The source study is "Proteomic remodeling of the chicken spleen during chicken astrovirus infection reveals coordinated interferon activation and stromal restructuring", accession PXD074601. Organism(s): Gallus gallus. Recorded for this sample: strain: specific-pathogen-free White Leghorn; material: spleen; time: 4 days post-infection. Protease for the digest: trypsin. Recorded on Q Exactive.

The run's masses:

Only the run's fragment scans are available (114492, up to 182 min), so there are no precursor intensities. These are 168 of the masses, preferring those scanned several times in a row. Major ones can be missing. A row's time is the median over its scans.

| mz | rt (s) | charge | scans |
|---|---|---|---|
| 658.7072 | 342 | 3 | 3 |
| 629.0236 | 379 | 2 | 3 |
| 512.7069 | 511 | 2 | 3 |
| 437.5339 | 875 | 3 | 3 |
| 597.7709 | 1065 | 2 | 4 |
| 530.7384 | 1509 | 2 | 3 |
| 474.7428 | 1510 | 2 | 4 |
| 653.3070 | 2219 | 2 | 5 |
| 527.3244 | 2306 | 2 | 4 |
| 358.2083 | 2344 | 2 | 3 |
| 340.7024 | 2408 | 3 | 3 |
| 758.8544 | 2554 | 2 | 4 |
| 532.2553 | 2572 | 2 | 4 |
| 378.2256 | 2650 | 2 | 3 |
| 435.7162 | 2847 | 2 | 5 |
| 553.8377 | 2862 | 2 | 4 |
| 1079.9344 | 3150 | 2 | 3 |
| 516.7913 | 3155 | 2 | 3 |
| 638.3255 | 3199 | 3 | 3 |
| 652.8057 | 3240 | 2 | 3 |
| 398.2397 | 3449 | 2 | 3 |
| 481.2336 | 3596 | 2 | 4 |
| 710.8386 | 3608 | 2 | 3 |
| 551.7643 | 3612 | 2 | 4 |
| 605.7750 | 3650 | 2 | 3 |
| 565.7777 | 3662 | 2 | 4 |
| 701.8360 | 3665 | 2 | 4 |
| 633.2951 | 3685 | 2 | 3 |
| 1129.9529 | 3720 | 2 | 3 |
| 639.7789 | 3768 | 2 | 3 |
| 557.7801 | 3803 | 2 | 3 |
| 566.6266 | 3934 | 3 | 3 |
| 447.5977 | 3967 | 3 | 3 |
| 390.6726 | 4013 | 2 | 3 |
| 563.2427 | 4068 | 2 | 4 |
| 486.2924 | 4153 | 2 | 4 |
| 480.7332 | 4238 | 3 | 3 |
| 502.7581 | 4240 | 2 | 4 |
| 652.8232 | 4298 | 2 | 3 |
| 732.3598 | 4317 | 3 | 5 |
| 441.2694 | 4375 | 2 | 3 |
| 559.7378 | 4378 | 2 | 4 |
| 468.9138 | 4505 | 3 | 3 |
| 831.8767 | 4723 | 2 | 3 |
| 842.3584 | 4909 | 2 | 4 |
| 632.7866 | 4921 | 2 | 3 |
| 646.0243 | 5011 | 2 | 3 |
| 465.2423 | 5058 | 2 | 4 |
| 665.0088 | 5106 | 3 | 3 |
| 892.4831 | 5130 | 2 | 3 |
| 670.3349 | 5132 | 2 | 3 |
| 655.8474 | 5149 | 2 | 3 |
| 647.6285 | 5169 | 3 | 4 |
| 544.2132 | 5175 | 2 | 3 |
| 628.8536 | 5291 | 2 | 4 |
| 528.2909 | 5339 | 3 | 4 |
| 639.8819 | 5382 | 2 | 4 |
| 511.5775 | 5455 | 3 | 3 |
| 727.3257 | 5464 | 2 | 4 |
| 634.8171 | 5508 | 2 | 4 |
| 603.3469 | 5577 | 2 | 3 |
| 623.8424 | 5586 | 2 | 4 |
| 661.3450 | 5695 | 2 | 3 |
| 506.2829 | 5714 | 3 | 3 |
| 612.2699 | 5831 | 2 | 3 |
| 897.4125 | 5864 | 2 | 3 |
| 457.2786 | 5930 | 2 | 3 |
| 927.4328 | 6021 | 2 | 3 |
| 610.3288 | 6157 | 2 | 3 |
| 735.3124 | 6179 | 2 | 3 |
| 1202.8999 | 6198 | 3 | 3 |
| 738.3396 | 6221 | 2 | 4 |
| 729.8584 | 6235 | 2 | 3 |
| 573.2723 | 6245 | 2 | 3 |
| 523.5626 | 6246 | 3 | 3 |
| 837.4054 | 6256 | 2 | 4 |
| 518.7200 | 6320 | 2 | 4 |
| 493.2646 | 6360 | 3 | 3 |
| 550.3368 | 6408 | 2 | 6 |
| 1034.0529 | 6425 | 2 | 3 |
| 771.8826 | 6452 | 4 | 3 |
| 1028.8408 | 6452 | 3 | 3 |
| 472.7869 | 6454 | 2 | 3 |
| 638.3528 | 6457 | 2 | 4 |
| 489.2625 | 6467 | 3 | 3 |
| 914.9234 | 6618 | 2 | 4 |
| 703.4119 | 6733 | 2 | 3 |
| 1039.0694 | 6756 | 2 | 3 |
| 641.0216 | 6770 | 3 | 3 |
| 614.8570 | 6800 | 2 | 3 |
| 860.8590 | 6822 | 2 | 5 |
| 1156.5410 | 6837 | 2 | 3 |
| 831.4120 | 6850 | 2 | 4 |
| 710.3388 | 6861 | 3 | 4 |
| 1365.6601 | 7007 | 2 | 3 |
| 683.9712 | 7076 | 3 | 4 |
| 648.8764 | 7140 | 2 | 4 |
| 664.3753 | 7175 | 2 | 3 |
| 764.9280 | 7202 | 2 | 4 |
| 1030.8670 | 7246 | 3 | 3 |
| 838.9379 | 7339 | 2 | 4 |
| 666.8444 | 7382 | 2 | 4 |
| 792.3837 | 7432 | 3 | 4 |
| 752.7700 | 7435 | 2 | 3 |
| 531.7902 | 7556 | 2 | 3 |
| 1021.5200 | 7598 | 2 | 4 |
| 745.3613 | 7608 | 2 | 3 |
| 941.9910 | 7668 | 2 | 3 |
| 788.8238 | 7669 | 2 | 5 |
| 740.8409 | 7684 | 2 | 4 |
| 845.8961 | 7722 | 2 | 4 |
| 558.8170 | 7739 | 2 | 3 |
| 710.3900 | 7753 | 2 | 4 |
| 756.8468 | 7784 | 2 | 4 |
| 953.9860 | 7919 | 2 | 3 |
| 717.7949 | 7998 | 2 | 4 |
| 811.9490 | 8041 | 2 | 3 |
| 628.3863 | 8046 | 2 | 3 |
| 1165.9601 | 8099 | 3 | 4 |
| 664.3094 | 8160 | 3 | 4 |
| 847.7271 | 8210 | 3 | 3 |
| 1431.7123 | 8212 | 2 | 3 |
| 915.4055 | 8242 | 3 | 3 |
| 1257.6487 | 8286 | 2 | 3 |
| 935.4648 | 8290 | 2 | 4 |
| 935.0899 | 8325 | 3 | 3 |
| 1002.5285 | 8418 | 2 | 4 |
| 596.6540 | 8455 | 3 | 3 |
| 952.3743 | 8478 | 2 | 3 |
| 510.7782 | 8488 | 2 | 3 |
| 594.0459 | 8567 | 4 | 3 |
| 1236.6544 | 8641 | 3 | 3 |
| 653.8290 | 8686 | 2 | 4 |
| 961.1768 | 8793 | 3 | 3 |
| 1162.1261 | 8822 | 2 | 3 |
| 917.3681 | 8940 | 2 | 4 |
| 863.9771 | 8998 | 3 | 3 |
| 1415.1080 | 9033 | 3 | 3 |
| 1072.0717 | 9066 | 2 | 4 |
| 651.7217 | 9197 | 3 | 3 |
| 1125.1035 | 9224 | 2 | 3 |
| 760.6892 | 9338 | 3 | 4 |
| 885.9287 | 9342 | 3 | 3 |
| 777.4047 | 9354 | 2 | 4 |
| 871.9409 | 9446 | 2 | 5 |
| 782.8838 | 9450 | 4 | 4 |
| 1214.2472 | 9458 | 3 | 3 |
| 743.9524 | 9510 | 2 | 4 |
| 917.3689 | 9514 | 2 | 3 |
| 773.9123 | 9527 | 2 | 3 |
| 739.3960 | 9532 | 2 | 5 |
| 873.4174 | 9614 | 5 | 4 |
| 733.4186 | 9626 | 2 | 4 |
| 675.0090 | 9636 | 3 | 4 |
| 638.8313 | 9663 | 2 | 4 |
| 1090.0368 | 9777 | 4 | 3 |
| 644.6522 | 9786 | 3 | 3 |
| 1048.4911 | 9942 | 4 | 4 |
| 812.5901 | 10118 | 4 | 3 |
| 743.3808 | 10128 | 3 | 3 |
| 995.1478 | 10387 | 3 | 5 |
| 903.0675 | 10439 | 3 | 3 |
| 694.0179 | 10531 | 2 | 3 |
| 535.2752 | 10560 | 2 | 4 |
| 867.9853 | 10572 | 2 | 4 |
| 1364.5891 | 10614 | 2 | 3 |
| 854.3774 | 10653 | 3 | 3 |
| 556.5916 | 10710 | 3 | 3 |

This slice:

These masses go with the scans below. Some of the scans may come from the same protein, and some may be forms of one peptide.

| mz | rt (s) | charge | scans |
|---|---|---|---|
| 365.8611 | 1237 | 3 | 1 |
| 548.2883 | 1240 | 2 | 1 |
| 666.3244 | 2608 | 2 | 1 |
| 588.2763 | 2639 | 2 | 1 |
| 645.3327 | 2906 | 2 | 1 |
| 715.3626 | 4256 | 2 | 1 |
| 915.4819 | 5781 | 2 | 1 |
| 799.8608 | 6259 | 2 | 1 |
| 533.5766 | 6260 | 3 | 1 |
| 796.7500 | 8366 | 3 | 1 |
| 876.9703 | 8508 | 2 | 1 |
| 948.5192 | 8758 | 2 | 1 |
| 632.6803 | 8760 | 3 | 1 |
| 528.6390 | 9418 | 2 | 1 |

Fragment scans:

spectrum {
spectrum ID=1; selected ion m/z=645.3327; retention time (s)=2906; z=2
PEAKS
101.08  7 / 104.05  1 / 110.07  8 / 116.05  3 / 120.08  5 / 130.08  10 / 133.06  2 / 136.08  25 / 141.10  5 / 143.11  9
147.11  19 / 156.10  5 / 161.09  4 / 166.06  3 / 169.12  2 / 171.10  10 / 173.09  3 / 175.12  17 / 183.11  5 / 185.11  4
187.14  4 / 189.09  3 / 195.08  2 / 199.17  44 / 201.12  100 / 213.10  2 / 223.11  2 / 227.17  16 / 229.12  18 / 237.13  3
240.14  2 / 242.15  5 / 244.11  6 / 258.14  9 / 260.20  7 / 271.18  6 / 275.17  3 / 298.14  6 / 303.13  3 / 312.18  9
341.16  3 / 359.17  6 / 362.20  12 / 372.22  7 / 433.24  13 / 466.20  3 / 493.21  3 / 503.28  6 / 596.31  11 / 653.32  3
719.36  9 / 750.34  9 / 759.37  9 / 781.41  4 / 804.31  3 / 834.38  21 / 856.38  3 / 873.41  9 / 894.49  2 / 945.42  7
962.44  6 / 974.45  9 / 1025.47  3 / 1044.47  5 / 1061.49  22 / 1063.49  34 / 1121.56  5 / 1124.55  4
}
Possible identities:
* LITQDSENELK [0.99]
From: Signal transducer and activator of transcription (STAT5A, A0A8V0ZMK5)
Peak identities: 147.11 -> y1+, 260.20 -> y2+, 372.22 -> y3-NH3+, 503.28 -> y4+, 719.36 -> y6+, 834.38 -> y7+, 945.42 -> y8-NH3+, 962.44 -> y8+, 1063.49 -> y9+
Likely interfering peptide: DISTNYYASQK (2+), giving 229.12 -> b2+, 275.17 -> y2+, 362.20 -> y3+, 433.24 -> y4+, 596.31 -> y5+, 759.37 -> y6+, 873.41 -> y7+, 974.45 -> y8+, 1061.49 -> y9+

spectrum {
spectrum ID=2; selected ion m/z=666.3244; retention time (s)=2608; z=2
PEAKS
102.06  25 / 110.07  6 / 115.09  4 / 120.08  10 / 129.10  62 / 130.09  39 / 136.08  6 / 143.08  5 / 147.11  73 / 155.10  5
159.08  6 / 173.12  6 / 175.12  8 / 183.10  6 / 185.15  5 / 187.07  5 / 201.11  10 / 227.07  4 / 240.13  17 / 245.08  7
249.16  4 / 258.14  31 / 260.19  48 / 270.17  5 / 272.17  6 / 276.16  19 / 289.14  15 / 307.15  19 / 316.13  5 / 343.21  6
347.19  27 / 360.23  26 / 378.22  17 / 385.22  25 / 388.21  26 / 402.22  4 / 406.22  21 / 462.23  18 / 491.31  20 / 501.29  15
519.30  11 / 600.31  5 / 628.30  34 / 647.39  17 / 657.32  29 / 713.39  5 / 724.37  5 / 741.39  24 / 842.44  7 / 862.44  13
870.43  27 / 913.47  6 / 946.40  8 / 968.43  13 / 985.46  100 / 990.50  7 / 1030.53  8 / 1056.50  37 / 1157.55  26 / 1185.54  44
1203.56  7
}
Possible identities:
* RLDNELEDAEK [0.99]
From: 26S proteasome non-ATPase regulatory subunit 6 (PSMD6, A0A8V0Z6E1)
Peak identities: 102.06 -> imm. E, 129.10 -> y1-H2O+, 130.09 -> y1-NH3+, 147.11 -> y1+, 187.07 -> int. DA, 227.07 -> int. ED-H2O, 245.08 -> int. ED, 258.14 -> y2-H2O+, 276.16 -> y2+, 347.19 -> y3+, 385.22 -> b3+, 600.31 -> a5+, 628.30 -> b5+, 657.32 -> precursor-H2O++, 713.39 -> a6+, 724.37 -> b6-NH3+, 741.39 -> b6+, 842.44 -> a7+, 870.43 -> b7+, 968.43 -> b8-NH3+, 985.46 -> b8+, 1056.50 -> b9+, 1157.55 -> a10+, 1185.54 -> b10+

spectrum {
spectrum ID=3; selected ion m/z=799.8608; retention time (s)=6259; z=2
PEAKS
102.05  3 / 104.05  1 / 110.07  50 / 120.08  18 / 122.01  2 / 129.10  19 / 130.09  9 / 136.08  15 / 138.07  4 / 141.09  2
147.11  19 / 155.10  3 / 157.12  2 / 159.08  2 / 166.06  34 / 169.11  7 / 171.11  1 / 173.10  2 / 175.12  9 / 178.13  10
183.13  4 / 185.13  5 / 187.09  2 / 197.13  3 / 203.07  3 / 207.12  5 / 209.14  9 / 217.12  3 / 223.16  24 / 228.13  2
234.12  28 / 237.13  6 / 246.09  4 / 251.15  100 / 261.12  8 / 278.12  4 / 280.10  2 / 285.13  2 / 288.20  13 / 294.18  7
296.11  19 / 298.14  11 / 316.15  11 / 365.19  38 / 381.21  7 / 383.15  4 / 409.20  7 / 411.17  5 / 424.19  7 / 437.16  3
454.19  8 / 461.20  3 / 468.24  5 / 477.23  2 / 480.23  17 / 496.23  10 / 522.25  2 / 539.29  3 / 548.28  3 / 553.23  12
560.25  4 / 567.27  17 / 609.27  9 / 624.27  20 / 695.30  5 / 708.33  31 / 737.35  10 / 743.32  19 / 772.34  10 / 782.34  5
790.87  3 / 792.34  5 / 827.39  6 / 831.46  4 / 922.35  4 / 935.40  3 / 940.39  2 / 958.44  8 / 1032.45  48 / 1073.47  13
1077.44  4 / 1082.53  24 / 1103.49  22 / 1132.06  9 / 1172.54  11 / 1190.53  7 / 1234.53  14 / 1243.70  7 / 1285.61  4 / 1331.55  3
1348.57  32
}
Possible identities:
* LHNMAPYYEALC[Methylthio]K [0.99]
From: 26S proteasome non-ATPase regulatory subunit 6 (PSMD6, A0A8V0Z6E1)
Peak identities: 104.05 -> imm. M, 110.07 -> imm. H, 129.10 -> y1-H2O+, 130.09 -> y1-NH3+, 136.08 -> imm. Y, 147.11 -> y1+, 185.13 -> int. AL, 223.16 -> a2+, 246.09 -> int. NM, 251.15 -> b2+, 261.12 -> int. PY, 296.11 -> y2+, 365.19 -> b3+, 383.15 -> int. HNM, 409.20 -> y3+, 424.19 -> int. PYY, 454.19 -> int. HNMA, 468.24 -> a4+, 477.23 -> int. YEAL, 480.23 -> y4+, 496.23 -> b4+, 553.23 -> int. PYYE, 560.25 -> b9++, 567.27 -> b5+, 609.27 -> y5+, 624.27 -> int. PYYEA, 737.35 -> int. PYYEAL, 743.32 -> y12++, 772.34 -> y6+, 790.87 -> precursor-H2O++, 827.39 -> b7+, 935.40 -> y7+, 1032.45 -> y8+, 1103.49 -> y9+, 1172.54 -> b10-H2O+, 1190.53 -> b10+, 1234.53 -> y10+, 1285.61 -> b11-H2O+, 1331.55 -> y11-NH3+, 1348.57 -> y11+

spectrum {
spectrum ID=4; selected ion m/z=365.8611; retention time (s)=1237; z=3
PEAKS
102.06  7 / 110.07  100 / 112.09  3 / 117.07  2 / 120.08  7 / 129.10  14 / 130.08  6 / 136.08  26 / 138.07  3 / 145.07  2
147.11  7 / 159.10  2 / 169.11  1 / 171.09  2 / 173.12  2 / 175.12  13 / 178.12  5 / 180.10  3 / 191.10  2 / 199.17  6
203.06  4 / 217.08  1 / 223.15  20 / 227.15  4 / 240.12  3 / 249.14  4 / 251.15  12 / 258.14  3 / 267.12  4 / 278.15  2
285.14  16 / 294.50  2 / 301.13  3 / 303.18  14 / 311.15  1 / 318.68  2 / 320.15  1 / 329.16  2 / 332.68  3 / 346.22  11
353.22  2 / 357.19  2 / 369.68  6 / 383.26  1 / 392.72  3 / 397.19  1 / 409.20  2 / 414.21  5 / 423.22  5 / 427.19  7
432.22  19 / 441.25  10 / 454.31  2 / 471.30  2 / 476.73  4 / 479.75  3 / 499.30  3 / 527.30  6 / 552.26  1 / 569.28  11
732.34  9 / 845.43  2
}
Possible identities:
* HILYHEQR [0.99]
From: Signal transducer and activator of transcription (STAT5A, A0A8V0ZMK5)
Peak identities: 110.07 -> imm. H, 112.09 -> imm. R-NH3, 136.08 -> imm. Y, 175.12 -> y1+, 285.14 -> y4++, 301.13 -> int. YH, 303.18 -> y2+, 332.68 -> b5++, 346.22 -> b3-H2O+, 414.21 -> y3-H2O+, 423.22 -> y6++, 432.22 -> y3+, 527.30 -> b4+, 552.26 -> y4-NH3+, 569.28 -> y4+, 732.34 -> y5+, 845.43 -> y6+

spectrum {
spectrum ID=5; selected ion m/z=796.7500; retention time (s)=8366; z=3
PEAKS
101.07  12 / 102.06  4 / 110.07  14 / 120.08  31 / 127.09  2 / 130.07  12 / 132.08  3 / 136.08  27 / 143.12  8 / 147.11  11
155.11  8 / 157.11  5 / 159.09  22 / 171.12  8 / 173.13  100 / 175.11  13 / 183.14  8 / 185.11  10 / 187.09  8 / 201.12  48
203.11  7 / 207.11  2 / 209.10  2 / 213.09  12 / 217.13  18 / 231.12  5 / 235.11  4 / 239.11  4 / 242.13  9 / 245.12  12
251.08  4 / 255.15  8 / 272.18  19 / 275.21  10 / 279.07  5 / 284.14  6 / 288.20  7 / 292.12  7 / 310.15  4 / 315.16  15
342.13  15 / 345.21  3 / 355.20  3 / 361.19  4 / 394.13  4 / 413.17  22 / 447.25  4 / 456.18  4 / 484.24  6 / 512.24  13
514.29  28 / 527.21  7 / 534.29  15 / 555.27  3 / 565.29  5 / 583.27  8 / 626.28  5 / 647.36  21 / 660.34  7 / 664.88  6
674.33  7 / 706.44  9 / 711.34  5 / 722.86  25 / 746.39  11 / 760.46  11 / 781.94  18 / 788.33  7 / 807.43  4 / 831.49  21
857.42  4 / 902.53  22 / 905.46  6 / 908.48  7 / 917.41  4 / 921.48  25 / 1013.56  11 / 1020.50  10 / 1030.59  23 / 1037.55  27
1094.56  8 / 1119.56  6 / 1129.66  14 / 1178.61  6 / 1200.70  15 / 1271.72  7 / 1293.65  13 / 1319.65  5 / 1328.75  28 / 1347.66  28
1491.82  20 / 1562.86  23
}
Possible identities: unknown

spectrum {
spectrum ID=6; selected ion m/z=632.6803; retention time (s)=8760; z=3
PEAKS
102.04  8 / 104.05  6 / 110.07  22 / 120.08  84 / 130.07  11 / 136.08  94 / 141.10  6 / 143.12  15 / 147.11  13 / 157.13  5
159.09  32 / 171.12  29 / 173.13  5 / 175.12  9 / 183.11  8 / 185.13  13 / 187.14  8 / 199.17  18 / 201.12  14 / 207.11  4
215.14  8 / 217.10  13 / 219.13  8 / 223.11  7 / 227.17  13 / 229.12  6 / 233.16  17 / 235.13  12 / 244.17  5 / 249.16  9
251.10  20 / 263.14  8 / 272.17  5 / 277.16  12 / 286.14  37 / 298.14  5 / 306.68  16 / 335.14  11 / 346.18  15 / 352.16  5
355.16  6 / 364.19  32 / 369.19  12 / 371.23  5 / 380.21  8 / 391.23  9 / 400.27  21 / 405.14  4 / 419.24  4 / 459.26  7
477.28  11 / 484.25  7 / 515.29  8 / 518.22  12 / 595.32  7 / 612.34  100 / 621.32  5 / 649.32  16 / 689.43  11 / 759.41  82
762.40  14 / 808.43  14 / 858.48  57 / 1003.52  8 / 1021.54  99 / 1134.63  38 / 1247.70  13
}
Possible identities:
* LGDLSYLIYVFPDRPK [0.99]
From: Signal transducer and activator of transcription (STAT5A, A0A8V0ZMK5)
Peak identities: 120.08 -> imm. F, 136.08 -> imm. Y, 143.12 -> a2+, 147.11 -> y1+, 173.13 -> int. LS-CO, 183.11 -> int. LS-H2O, 201.12 -> int. LS, 223.11 -> int. SY-CO, 227.17 -> int. LI, 229.12 -> int. DL, 244.17 -> y2+, 249.16 -> int. YL-CO, 251.10 -> int. SY, 263.14 -> int. YV, 277.16 -> int. YL, 286.14 -> b3+, 306.68 -> y5++, 346.18 -> int. LSY-H2O, 364.19 -> int. LSY, 369.19 -> int. PDR, 380.21 -> y6++, 400.27 -> y3+, 515.29 -> y4+, 595.32 -> y5-NH3+, 612.34 -> y5+, 621.32 -> a6+, 649.32 -> b6+, 759.41 -> y6+, 762.40 -> b7+, 858.48 -> y7+, 1021.54 -> y8+, 1134.63 -> y9+, 1247.70 -> y10+

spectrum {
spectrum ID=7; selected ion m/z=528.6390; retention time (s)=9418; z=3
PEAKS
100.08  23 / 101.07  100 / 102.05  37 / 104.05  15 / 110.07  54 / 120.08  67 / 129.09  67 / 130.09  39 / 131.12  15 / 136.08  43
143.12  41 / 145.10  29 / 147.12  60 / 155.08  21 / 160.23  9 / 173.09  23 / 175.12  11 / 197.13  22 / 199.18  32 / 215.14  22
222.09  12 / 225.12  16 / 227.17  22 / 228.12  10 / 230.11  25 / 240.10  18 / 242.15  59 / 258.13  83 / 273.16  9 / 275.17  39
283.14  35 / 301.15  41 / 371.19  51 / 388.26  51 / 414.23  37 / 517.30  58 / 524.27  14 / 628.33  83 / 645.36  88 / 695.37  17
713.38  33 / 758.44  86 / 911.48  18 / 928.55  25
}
Possible identities:
* ATQLLEGLIQELQK [0.99]
From: Signal transducer and activator of transcription (STAT5A, A0A8V0ZMK5)
Peak identities: 101.07 -> imm. Q, 130.09 -> y1-NH3+, 145.10 -> a2+, 147.12 -> y1+, 155.08 -> b2-H2O+, 173.09 -> b2+, 230.11 -> int. TQ, 242.15 -> int. QL, 273.16 -> a3+, 275.17 -> y2+, 283.14 -> b3-H2O+, 301.15 -> b3+, 371.19 -> int. IQE, 388.26 -> y3+, 414.23 -> b4+, 517.30 -> y4+, 628.33 -> y5-NH3+, 645.36 -> y5+, 695.37 -> b7-H2O+, 713.38 -> b7+, 758.44 -> y6+, 928.55 -> y8+

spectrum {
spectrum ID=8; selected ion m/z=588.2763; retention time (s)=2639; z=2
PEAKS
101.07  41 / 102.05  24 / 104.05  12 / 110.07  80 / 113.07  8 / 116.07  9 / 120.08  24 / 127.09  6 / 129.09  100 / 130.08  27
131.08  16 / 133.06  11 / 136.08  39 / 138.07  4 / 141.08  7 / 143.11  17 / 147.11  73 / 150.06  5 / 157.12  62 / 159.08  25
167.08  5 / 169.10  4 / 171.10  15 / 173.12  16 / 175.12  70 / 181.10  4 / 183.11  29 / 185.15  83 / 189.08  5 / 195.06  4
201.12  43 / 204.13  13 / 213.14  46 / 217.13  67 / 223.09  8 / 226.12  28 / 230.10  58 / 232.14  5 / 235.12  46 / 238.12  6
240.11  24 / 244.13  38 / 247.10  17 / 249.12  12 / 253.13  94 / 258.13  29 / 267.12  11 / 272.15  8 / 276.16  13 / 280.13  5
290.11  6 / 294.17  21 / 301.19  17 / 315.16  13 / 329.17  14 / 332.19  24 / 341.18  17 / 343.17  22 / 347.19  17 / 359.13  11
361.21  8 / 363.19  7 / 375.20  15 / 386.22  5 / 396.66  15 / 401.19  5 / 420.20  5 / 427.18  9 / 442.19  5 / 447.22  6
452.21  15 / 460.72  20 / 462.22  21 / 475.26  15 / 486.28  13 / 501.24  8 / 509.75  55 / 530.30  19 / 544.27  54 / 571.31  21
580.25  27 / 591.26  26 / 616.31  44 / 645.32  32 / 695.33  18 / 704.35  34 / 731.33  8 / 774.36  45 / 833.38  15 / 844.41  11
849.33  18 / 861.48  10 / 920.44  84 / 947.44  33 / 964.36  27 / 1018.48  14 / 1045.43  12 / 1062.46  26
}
Possible identities:
* LDNELEDAEK [0.90]
From: 26S proteasome non-ATPase regulatory subunit 6 (PSMD6, A0A8V0Z6E1)
Peak identities: 102.05 -> imm. E, 130.08 -> y1-NH3+, 201.12 -> a2+, 315.16 -> a3+, 347.19 -> y3+, 462.22 -> y4+, 591.26 -> y5+, 704.35 -> y6+, 833.38 -> y7+, 947.44 -> y8+, 1045.43 -> y9-NH3+, 1062.46 -> y9+

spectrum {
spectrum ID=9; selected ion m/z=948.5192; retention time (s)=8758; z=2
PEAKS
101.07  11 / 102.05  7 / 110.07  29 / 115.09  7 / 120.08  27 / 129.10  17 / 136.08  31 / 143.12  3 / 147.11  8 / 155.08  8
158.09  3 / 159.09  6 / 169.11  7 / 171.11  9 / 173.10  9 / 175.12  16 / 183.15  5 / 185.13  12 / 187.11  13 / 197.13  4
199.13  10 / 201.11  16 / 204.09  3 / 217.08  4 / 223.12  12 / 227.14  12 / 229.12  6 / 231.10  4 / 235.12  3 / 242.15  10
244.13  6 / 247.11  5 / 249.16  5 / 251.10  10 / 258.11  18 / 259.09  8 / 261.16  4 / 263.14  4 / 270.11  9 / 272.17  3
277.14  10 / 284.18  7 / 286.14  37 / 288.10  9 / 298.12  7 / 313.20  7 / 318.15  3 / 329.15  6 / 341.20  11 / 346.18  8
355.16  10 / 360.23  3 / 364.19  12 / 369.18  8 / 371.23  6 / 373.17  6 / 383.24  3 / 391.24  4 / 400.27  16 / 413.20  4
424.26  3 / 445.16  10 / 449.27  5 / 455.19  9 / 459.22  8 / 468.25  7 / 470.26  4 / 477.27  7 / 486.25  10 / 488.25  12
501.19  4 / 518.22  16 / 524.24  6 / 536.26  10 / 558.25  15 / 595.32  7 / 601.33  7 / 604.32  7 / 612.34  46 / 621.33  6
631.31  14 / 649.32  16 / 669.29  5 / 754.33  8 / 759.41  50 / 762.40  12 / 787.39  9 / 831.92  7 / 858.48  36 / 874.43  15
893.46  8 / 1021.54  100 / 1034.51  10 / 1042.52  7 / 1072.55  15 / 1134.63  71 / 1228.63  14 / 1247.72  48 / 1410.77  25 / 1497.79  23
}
The same neutral mass as scan 6, in a different charge state and at about the same time. Recurring here: scan 6's y1+, y3+, y5+, y6+, y7+, y8+, y9+ and y10+.
Possible identities:
* LGDLSYLIYVFPDRPK [0.99]
From: Signal transducer and activator of transcription (STAT5A, A0A8V0ZMK5)
Peak identities: 120.08 -> imm. F, 129.10 -> y1-H2O+, 136.08 -> imm. Y, 143.12 -> a2+, 147.11 -> y1+, 171.11 -> b2+, 227.14 -> y2-NH3+, 229.12 -> int. DL, 251.10 -> int. SY, 263.14 -> int. YV, 286.14 -> b3+, 346.18 -> int. LSY-H2O, 364.19 -> int. LSY, 373.17 -> int. GDLS, 383.24 -> y3-NH3+, 400.27 -> y3+, 468.25 -> b5-H2O+, 477.27 -> int. LSYL, 486.25 -> b5+, 595.32 -> y5-NH3+, 612.34 -> y5+, 621.33 -> a6+, 631.31 -> b6-H2O+, 649.32 -> b6+, 759.41 -> y6+, 762.40 -> b7+, 858.48 -> y7+, 1021.54 -> y8+, 1134.63 -> y9+, 1247.72 -> y10+, 1410.77 -> y11+, 1497.79 -> y12+

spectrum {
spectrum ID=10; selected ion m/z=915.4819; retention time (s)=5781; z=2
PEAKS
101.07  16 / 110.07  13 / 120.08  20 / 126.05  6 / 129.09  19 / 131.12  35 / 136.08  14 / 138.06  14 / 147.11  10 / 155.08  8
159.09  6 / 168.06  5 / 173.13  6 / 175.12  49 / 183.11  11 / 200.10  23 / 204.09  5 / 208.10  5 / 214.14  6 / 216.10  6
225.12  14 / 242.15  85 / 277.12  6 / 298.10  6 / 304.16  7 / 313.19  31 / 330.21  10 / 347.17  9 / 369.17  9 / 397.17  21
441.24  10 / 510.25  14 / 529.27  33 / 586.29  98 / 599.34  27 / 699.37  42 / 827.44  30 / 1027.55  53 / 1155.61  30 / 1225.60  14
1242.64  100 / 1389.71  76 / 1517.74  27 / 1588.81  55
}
Possible identities:
* LQAQFSQLSQLGPQER [0.99]
From: Signal transducer and activator of transcription (STAT5A, A0A8V0ZMK5)
Peak identities: 101.07 -> imm. Q, 120.08 -> imm. F, 155.08 -> int. GP, 175.12 -> y1+, 200.10 -> int. QA, 216.10 -> int. SQ, 225.12 -> b2-NH3+, 242.15 -> b2+, 304.16 -> y2+, 313.19 -> b3+, 347.17 -> int. AQF, 441.24 -> b4+, 529.27 -> y4+, 586.29 -> y5+, 699.37 -> y6+, 827.44 -> y7+, 1027.55 -> y9+, 1155.61 -> y10+, 1242.64 -> y11+, 1389.71 -> y12+, 1588.81 -> y14+

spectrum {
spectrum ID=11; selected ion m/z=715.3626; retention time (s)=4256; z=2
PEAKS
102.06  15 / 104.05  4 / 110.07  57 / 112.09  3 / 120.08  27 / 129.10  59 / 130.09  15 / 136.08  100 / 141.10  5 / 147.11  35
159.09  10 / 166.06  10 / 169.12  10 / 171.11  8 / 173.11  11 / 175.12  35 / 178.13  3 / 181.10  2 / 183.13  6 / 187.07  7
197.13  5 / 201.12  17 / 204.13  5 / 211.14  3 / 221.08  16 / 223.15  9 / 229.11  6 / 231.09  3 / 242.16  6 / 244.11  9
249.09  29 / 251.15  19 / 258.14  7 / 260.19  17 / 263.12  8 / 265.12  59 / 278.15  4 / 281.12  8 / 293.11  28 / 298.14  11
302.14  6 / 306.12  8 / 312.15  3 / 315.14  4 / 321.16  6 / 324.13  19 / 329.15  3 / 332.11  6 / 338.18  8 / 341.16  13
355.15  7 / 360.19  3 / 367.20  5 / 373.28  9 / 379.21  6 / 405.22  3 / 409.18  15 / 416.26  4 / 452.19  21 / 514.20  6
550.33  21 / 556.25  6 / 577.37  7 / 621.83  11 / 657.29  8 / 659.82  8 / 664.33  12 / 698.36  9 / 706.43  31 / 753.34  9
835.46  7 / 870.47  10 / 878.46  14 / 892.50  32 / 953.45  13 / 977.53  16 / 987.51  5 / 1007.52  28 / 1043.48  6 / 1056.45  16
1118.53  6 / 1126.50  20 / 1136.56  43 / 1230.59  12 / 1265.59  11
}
Possible identities:
* ADHQVGEDGFLLK selected as M+1 [0.99]
From: Signal transducer and activator of transcription (STAT5A, A0A8V0ZMK5)
Peak identities: 102.06 -> imm. E, 110.07 -> imm. H, 120.08 -> imm. F, 130.09 -> y1-NH3+, 147.11 -> y1+, 187.07 -> b2+, 260.19 -> y2+, 306.12 -> b3-H2O+, 324.13 -> b3+, 373.28 -> y3+, 452.19 -> b4+, 577.37 -> y5+, 621.83 -> y11++, 878.46 -> y8+, 977.53 -> y9+, 1056.45 -> b10+, 1265.59 -> b12-NH3+

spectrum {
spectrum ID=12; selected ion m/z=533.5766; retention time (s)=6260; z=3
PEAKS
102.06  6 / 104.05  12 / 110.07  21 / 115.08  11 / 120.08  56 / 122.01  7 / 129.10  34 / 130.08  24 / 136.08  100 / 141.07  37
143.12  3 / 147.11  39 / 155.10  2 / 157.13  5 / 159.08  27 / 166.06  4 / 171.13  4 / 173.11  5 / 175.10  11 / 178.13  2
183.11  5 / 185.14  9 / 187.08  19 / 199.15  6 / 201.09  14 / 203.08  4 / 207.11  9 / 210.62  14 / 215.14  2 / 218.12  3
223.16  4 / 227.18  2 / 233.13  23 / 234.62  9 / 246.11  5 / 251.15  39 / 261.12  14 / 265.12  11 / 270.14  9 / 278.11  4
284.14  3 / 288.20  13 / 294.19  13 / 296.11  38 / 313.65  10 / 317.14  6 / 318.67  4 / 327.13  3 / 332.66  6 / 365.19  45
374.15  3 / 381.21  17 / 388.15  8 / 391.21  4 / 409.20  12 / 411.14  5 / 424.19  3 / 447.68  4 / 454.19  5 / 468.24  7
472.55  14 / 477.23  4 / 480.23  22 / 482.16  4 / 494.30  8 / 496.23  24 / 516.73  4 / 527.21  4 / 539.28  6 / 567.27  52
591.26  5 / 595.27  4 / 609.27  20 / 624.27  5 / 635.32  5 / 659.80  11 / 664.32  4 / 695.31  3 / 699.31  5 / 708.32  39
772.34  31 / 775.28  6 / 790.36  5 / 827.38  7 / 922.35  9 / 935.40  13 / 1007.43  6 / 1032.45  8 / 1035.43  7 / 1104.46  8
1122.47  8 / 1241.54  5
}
Same neutral mass as scan 3, in a different charge state and at about the same time. The peaks in common include that scan's y1+, y2+, y3+, y4+, y5+, y6+, y7+ and y8+.
Possible identities:
* LHNMAPYYEALC[Methylthio]K [0.99]
From: 26S proteasome non-ATPase regulatory subunit 6 (PSMD6, A0A8V0Z6E1)
Peak identities: 102.06 -> imm. E, 104.05 -> imm. M, 110.07 -> imm. H, 136.08 -> imm. Y, 147.11 -> y1+, 223.16 -> a2+, 251.15 -> b2+, 261.12 -> int. PY, 284.14 -> b5++, 296.11 -> y2+, 327.13 -> int. YY, 332.66 -> b6++, 365.19 -> b3+, 409.20 -> y3+, 424.19 -> int. PYY, 454.19 -> int. HNMA, 468.24 -> a4+, 477.23 -> int. YEAL, 480.23 -> y4+, 496.23 -> b4+, 516.73 -> y8++, 527.21 -> int. YYEA, 539.28 -> a5+, 567.27 -> b5+, 591.26 -> y5-H2O+, 609.27 -> y5+, 624.27 -> int. PYYEA, 664.32 -> b6+, 772.34 -> y6+, 827.38 -> b7+, 935.40 -> y7+, 1032.45 -> y8+

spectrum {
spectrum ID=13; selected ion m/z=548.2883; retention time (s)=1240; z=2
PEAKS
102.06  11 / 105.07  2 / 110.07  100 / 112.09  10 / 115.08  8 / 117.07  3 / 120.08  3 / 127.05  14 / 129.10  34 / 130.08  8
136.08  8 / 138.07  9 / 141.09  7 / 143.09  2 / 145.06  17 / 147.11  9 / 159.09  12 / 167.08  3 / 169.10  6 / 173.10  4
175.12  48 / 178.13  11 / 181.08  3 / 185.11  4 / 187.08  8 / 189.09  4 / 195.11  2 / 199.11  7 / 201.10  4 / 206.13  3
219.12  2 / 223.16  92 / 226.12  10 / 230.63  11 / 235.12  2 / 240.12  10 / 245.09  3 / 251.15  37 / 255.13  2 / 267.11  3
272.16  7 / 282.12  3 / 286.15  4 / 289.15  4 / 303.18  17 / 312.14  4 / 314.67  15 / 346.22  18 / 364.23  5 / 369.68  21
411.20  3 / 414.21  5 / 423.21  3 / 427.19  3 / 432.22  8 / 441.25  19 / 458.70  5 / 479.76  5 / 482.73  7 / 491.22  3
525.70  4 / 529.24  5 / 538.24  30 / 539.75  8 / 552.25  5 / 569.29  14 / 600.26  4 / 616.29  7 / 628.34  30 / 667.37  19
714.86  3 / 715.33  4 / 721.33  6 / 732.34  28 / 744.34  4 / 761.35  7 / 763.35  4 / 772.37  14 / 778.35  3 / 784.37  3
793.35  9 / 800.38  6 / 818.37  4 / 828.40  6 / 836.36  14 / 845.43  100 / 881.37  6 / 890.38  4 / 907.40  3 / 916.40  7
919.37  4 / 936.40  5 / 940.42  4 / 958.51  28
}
Same neutral mass as scan 4, at another charge and at about the same time. Recurring here: that scan's y1+, y2+, y3+, y4+, y5+, y6+ and y6++.
Possible identities:
* HILYHEQR [0.99]
From: Signal transducer and activator of transcription (STAT5A, A0A8V0ZMK5)
Peak identities: 110.07 -> imm. H, 112.09 -> imm. R-NH3, 136.08 -> imm. Y, 175.12 -> y1+, 223.16 -> a2+, 251.15 -> b2+, 267.11 -> int. HE, 286.15 -> y2-NH3+, 303.18 -> y2+, 346.22 -> b3-H2O+, 364.23 -> b3+, 414.21 -> y3-H2O+, 423.21 -> y6++, 432.22 -> y3+, 479.76 -> y7++, 552.25 -> y4-NH3+, 569.29 -> y4+, 715.33 -> y5-NH3+, 732.34 -> y5+, 828.40 -> y6-NH3+, 845.43 -> y6+, 958.51 -> y7+

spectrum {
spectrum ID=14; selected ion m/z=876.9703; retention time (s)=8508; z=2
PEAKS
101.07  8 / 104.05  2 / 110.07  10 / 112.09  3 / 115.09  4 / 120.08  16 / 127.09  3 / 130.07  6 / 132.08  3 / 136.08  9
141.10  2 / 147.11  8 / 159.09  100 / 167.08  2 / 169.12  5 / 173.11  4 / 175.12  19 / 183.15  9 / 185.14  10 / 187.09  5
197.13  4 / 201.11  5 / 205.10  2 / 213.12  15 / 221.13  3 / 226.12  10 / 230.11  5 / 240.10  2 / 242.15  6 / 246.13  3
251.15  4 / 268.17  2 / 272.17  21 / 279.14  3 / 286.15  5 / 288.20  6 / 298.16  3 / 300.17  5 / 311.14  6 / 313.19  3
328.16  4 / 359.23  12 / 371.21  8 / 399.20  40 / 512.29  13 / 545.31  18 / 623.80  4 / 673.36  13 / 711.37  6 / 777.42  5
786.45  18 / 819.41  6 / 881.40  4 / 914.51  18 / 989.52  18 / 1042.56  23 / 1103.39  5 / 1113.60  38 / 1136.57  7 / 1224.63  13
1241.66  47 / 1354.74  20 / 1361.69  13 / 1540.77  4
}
Possible identities:
* [Acetyl]-AVWIQAQQLQGEALR [0.99]
From: Signal transducer and activator of transcription (STAT5A, A0A8V0ZMK5)
Peak identities: 101.07 -> imm. Q, 112.09 -> imm. R-NH3, 159.09 -> imm. W, 175.12 -> y1+, 213.12 -> b2+, 242.15 -> int. IQ, 272.17 -> int. WI-CO, 286.15 -> int. VW, 288.20 -> y2+, 300.17 -> int. WI, 313.19 -> int. IQA, 328.16 -> int. QAQ, 371.21 -> a3+, 399.20 -> b3+, 512.29 -> b4+, 545.31 -> y5+, 673.36 -> y6+, 711.37 -> b6+, 786.45 -> y7+, 914.51 -> y8+, 1042.56 -> y9+, 1113.60 -> y10+, 1224.63 -> y11-NH3+, 1241.66 -> y11+, 1354.74 -> y12+

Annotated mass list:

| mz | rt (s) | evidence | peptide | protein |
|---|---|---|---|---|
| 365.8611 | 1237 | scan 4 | HILYHEQR | STAT5A |
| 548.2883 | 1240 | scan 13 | HILYHEQR | STAT5A |
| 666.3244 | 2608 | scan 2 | RLDNELEDAEK | PSMD6 |
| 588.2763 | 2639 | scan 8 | LDNELEDAEK | PSMD6 |
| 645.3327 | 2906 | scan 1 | LITQDSENELK | STAT5A |
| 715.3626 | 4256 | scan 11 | ADHQVGEDGFLLK selected as M+1 | STAT5A |
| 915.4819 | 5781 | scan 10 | LQAQFSQLSQLGPQER | STAT5A |
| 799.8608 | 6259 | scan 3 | LHNMAPYYEALC[Methylthio]K | PSMD6 |
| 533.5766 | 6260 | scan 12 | LHNMAPYYEALC[Methylthio]K | PSMD6 |
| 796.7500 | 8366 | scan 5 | no label | - |
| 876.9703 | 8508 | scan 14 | [Acetyl]-AVWIQAQQLQGEALR | STAT5A |
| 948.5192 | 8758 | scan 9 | LGDLSYLIYVFPDRPK | STAT5A |
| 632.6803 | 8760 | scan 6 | LGDLSYLIYVFPDRPK | STAT5A |
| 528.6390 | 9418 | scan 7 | ATQLLEGLIQELQK | STAT5A |

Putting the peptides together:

- Scans 1, 4, 6, 7, 9, 10, 11, 13 and 14: 7 peptides of Signal transducer and activator of transcription (STAT5A, A0A8V0ZMK5). These scans cover residues 2-16, 57-70, 72-84, 111-118, 153-163, 182-197 and 660-675 of its 839 residues.
- Scans 2, 3, 8 and 12: 3 peptides of 26S proteasome non-ATPase regulatory subunit 6 (PSMD6, A0A8V0Z6E1). These scans cover residues 47-59 and 83-93 of its 389 residues.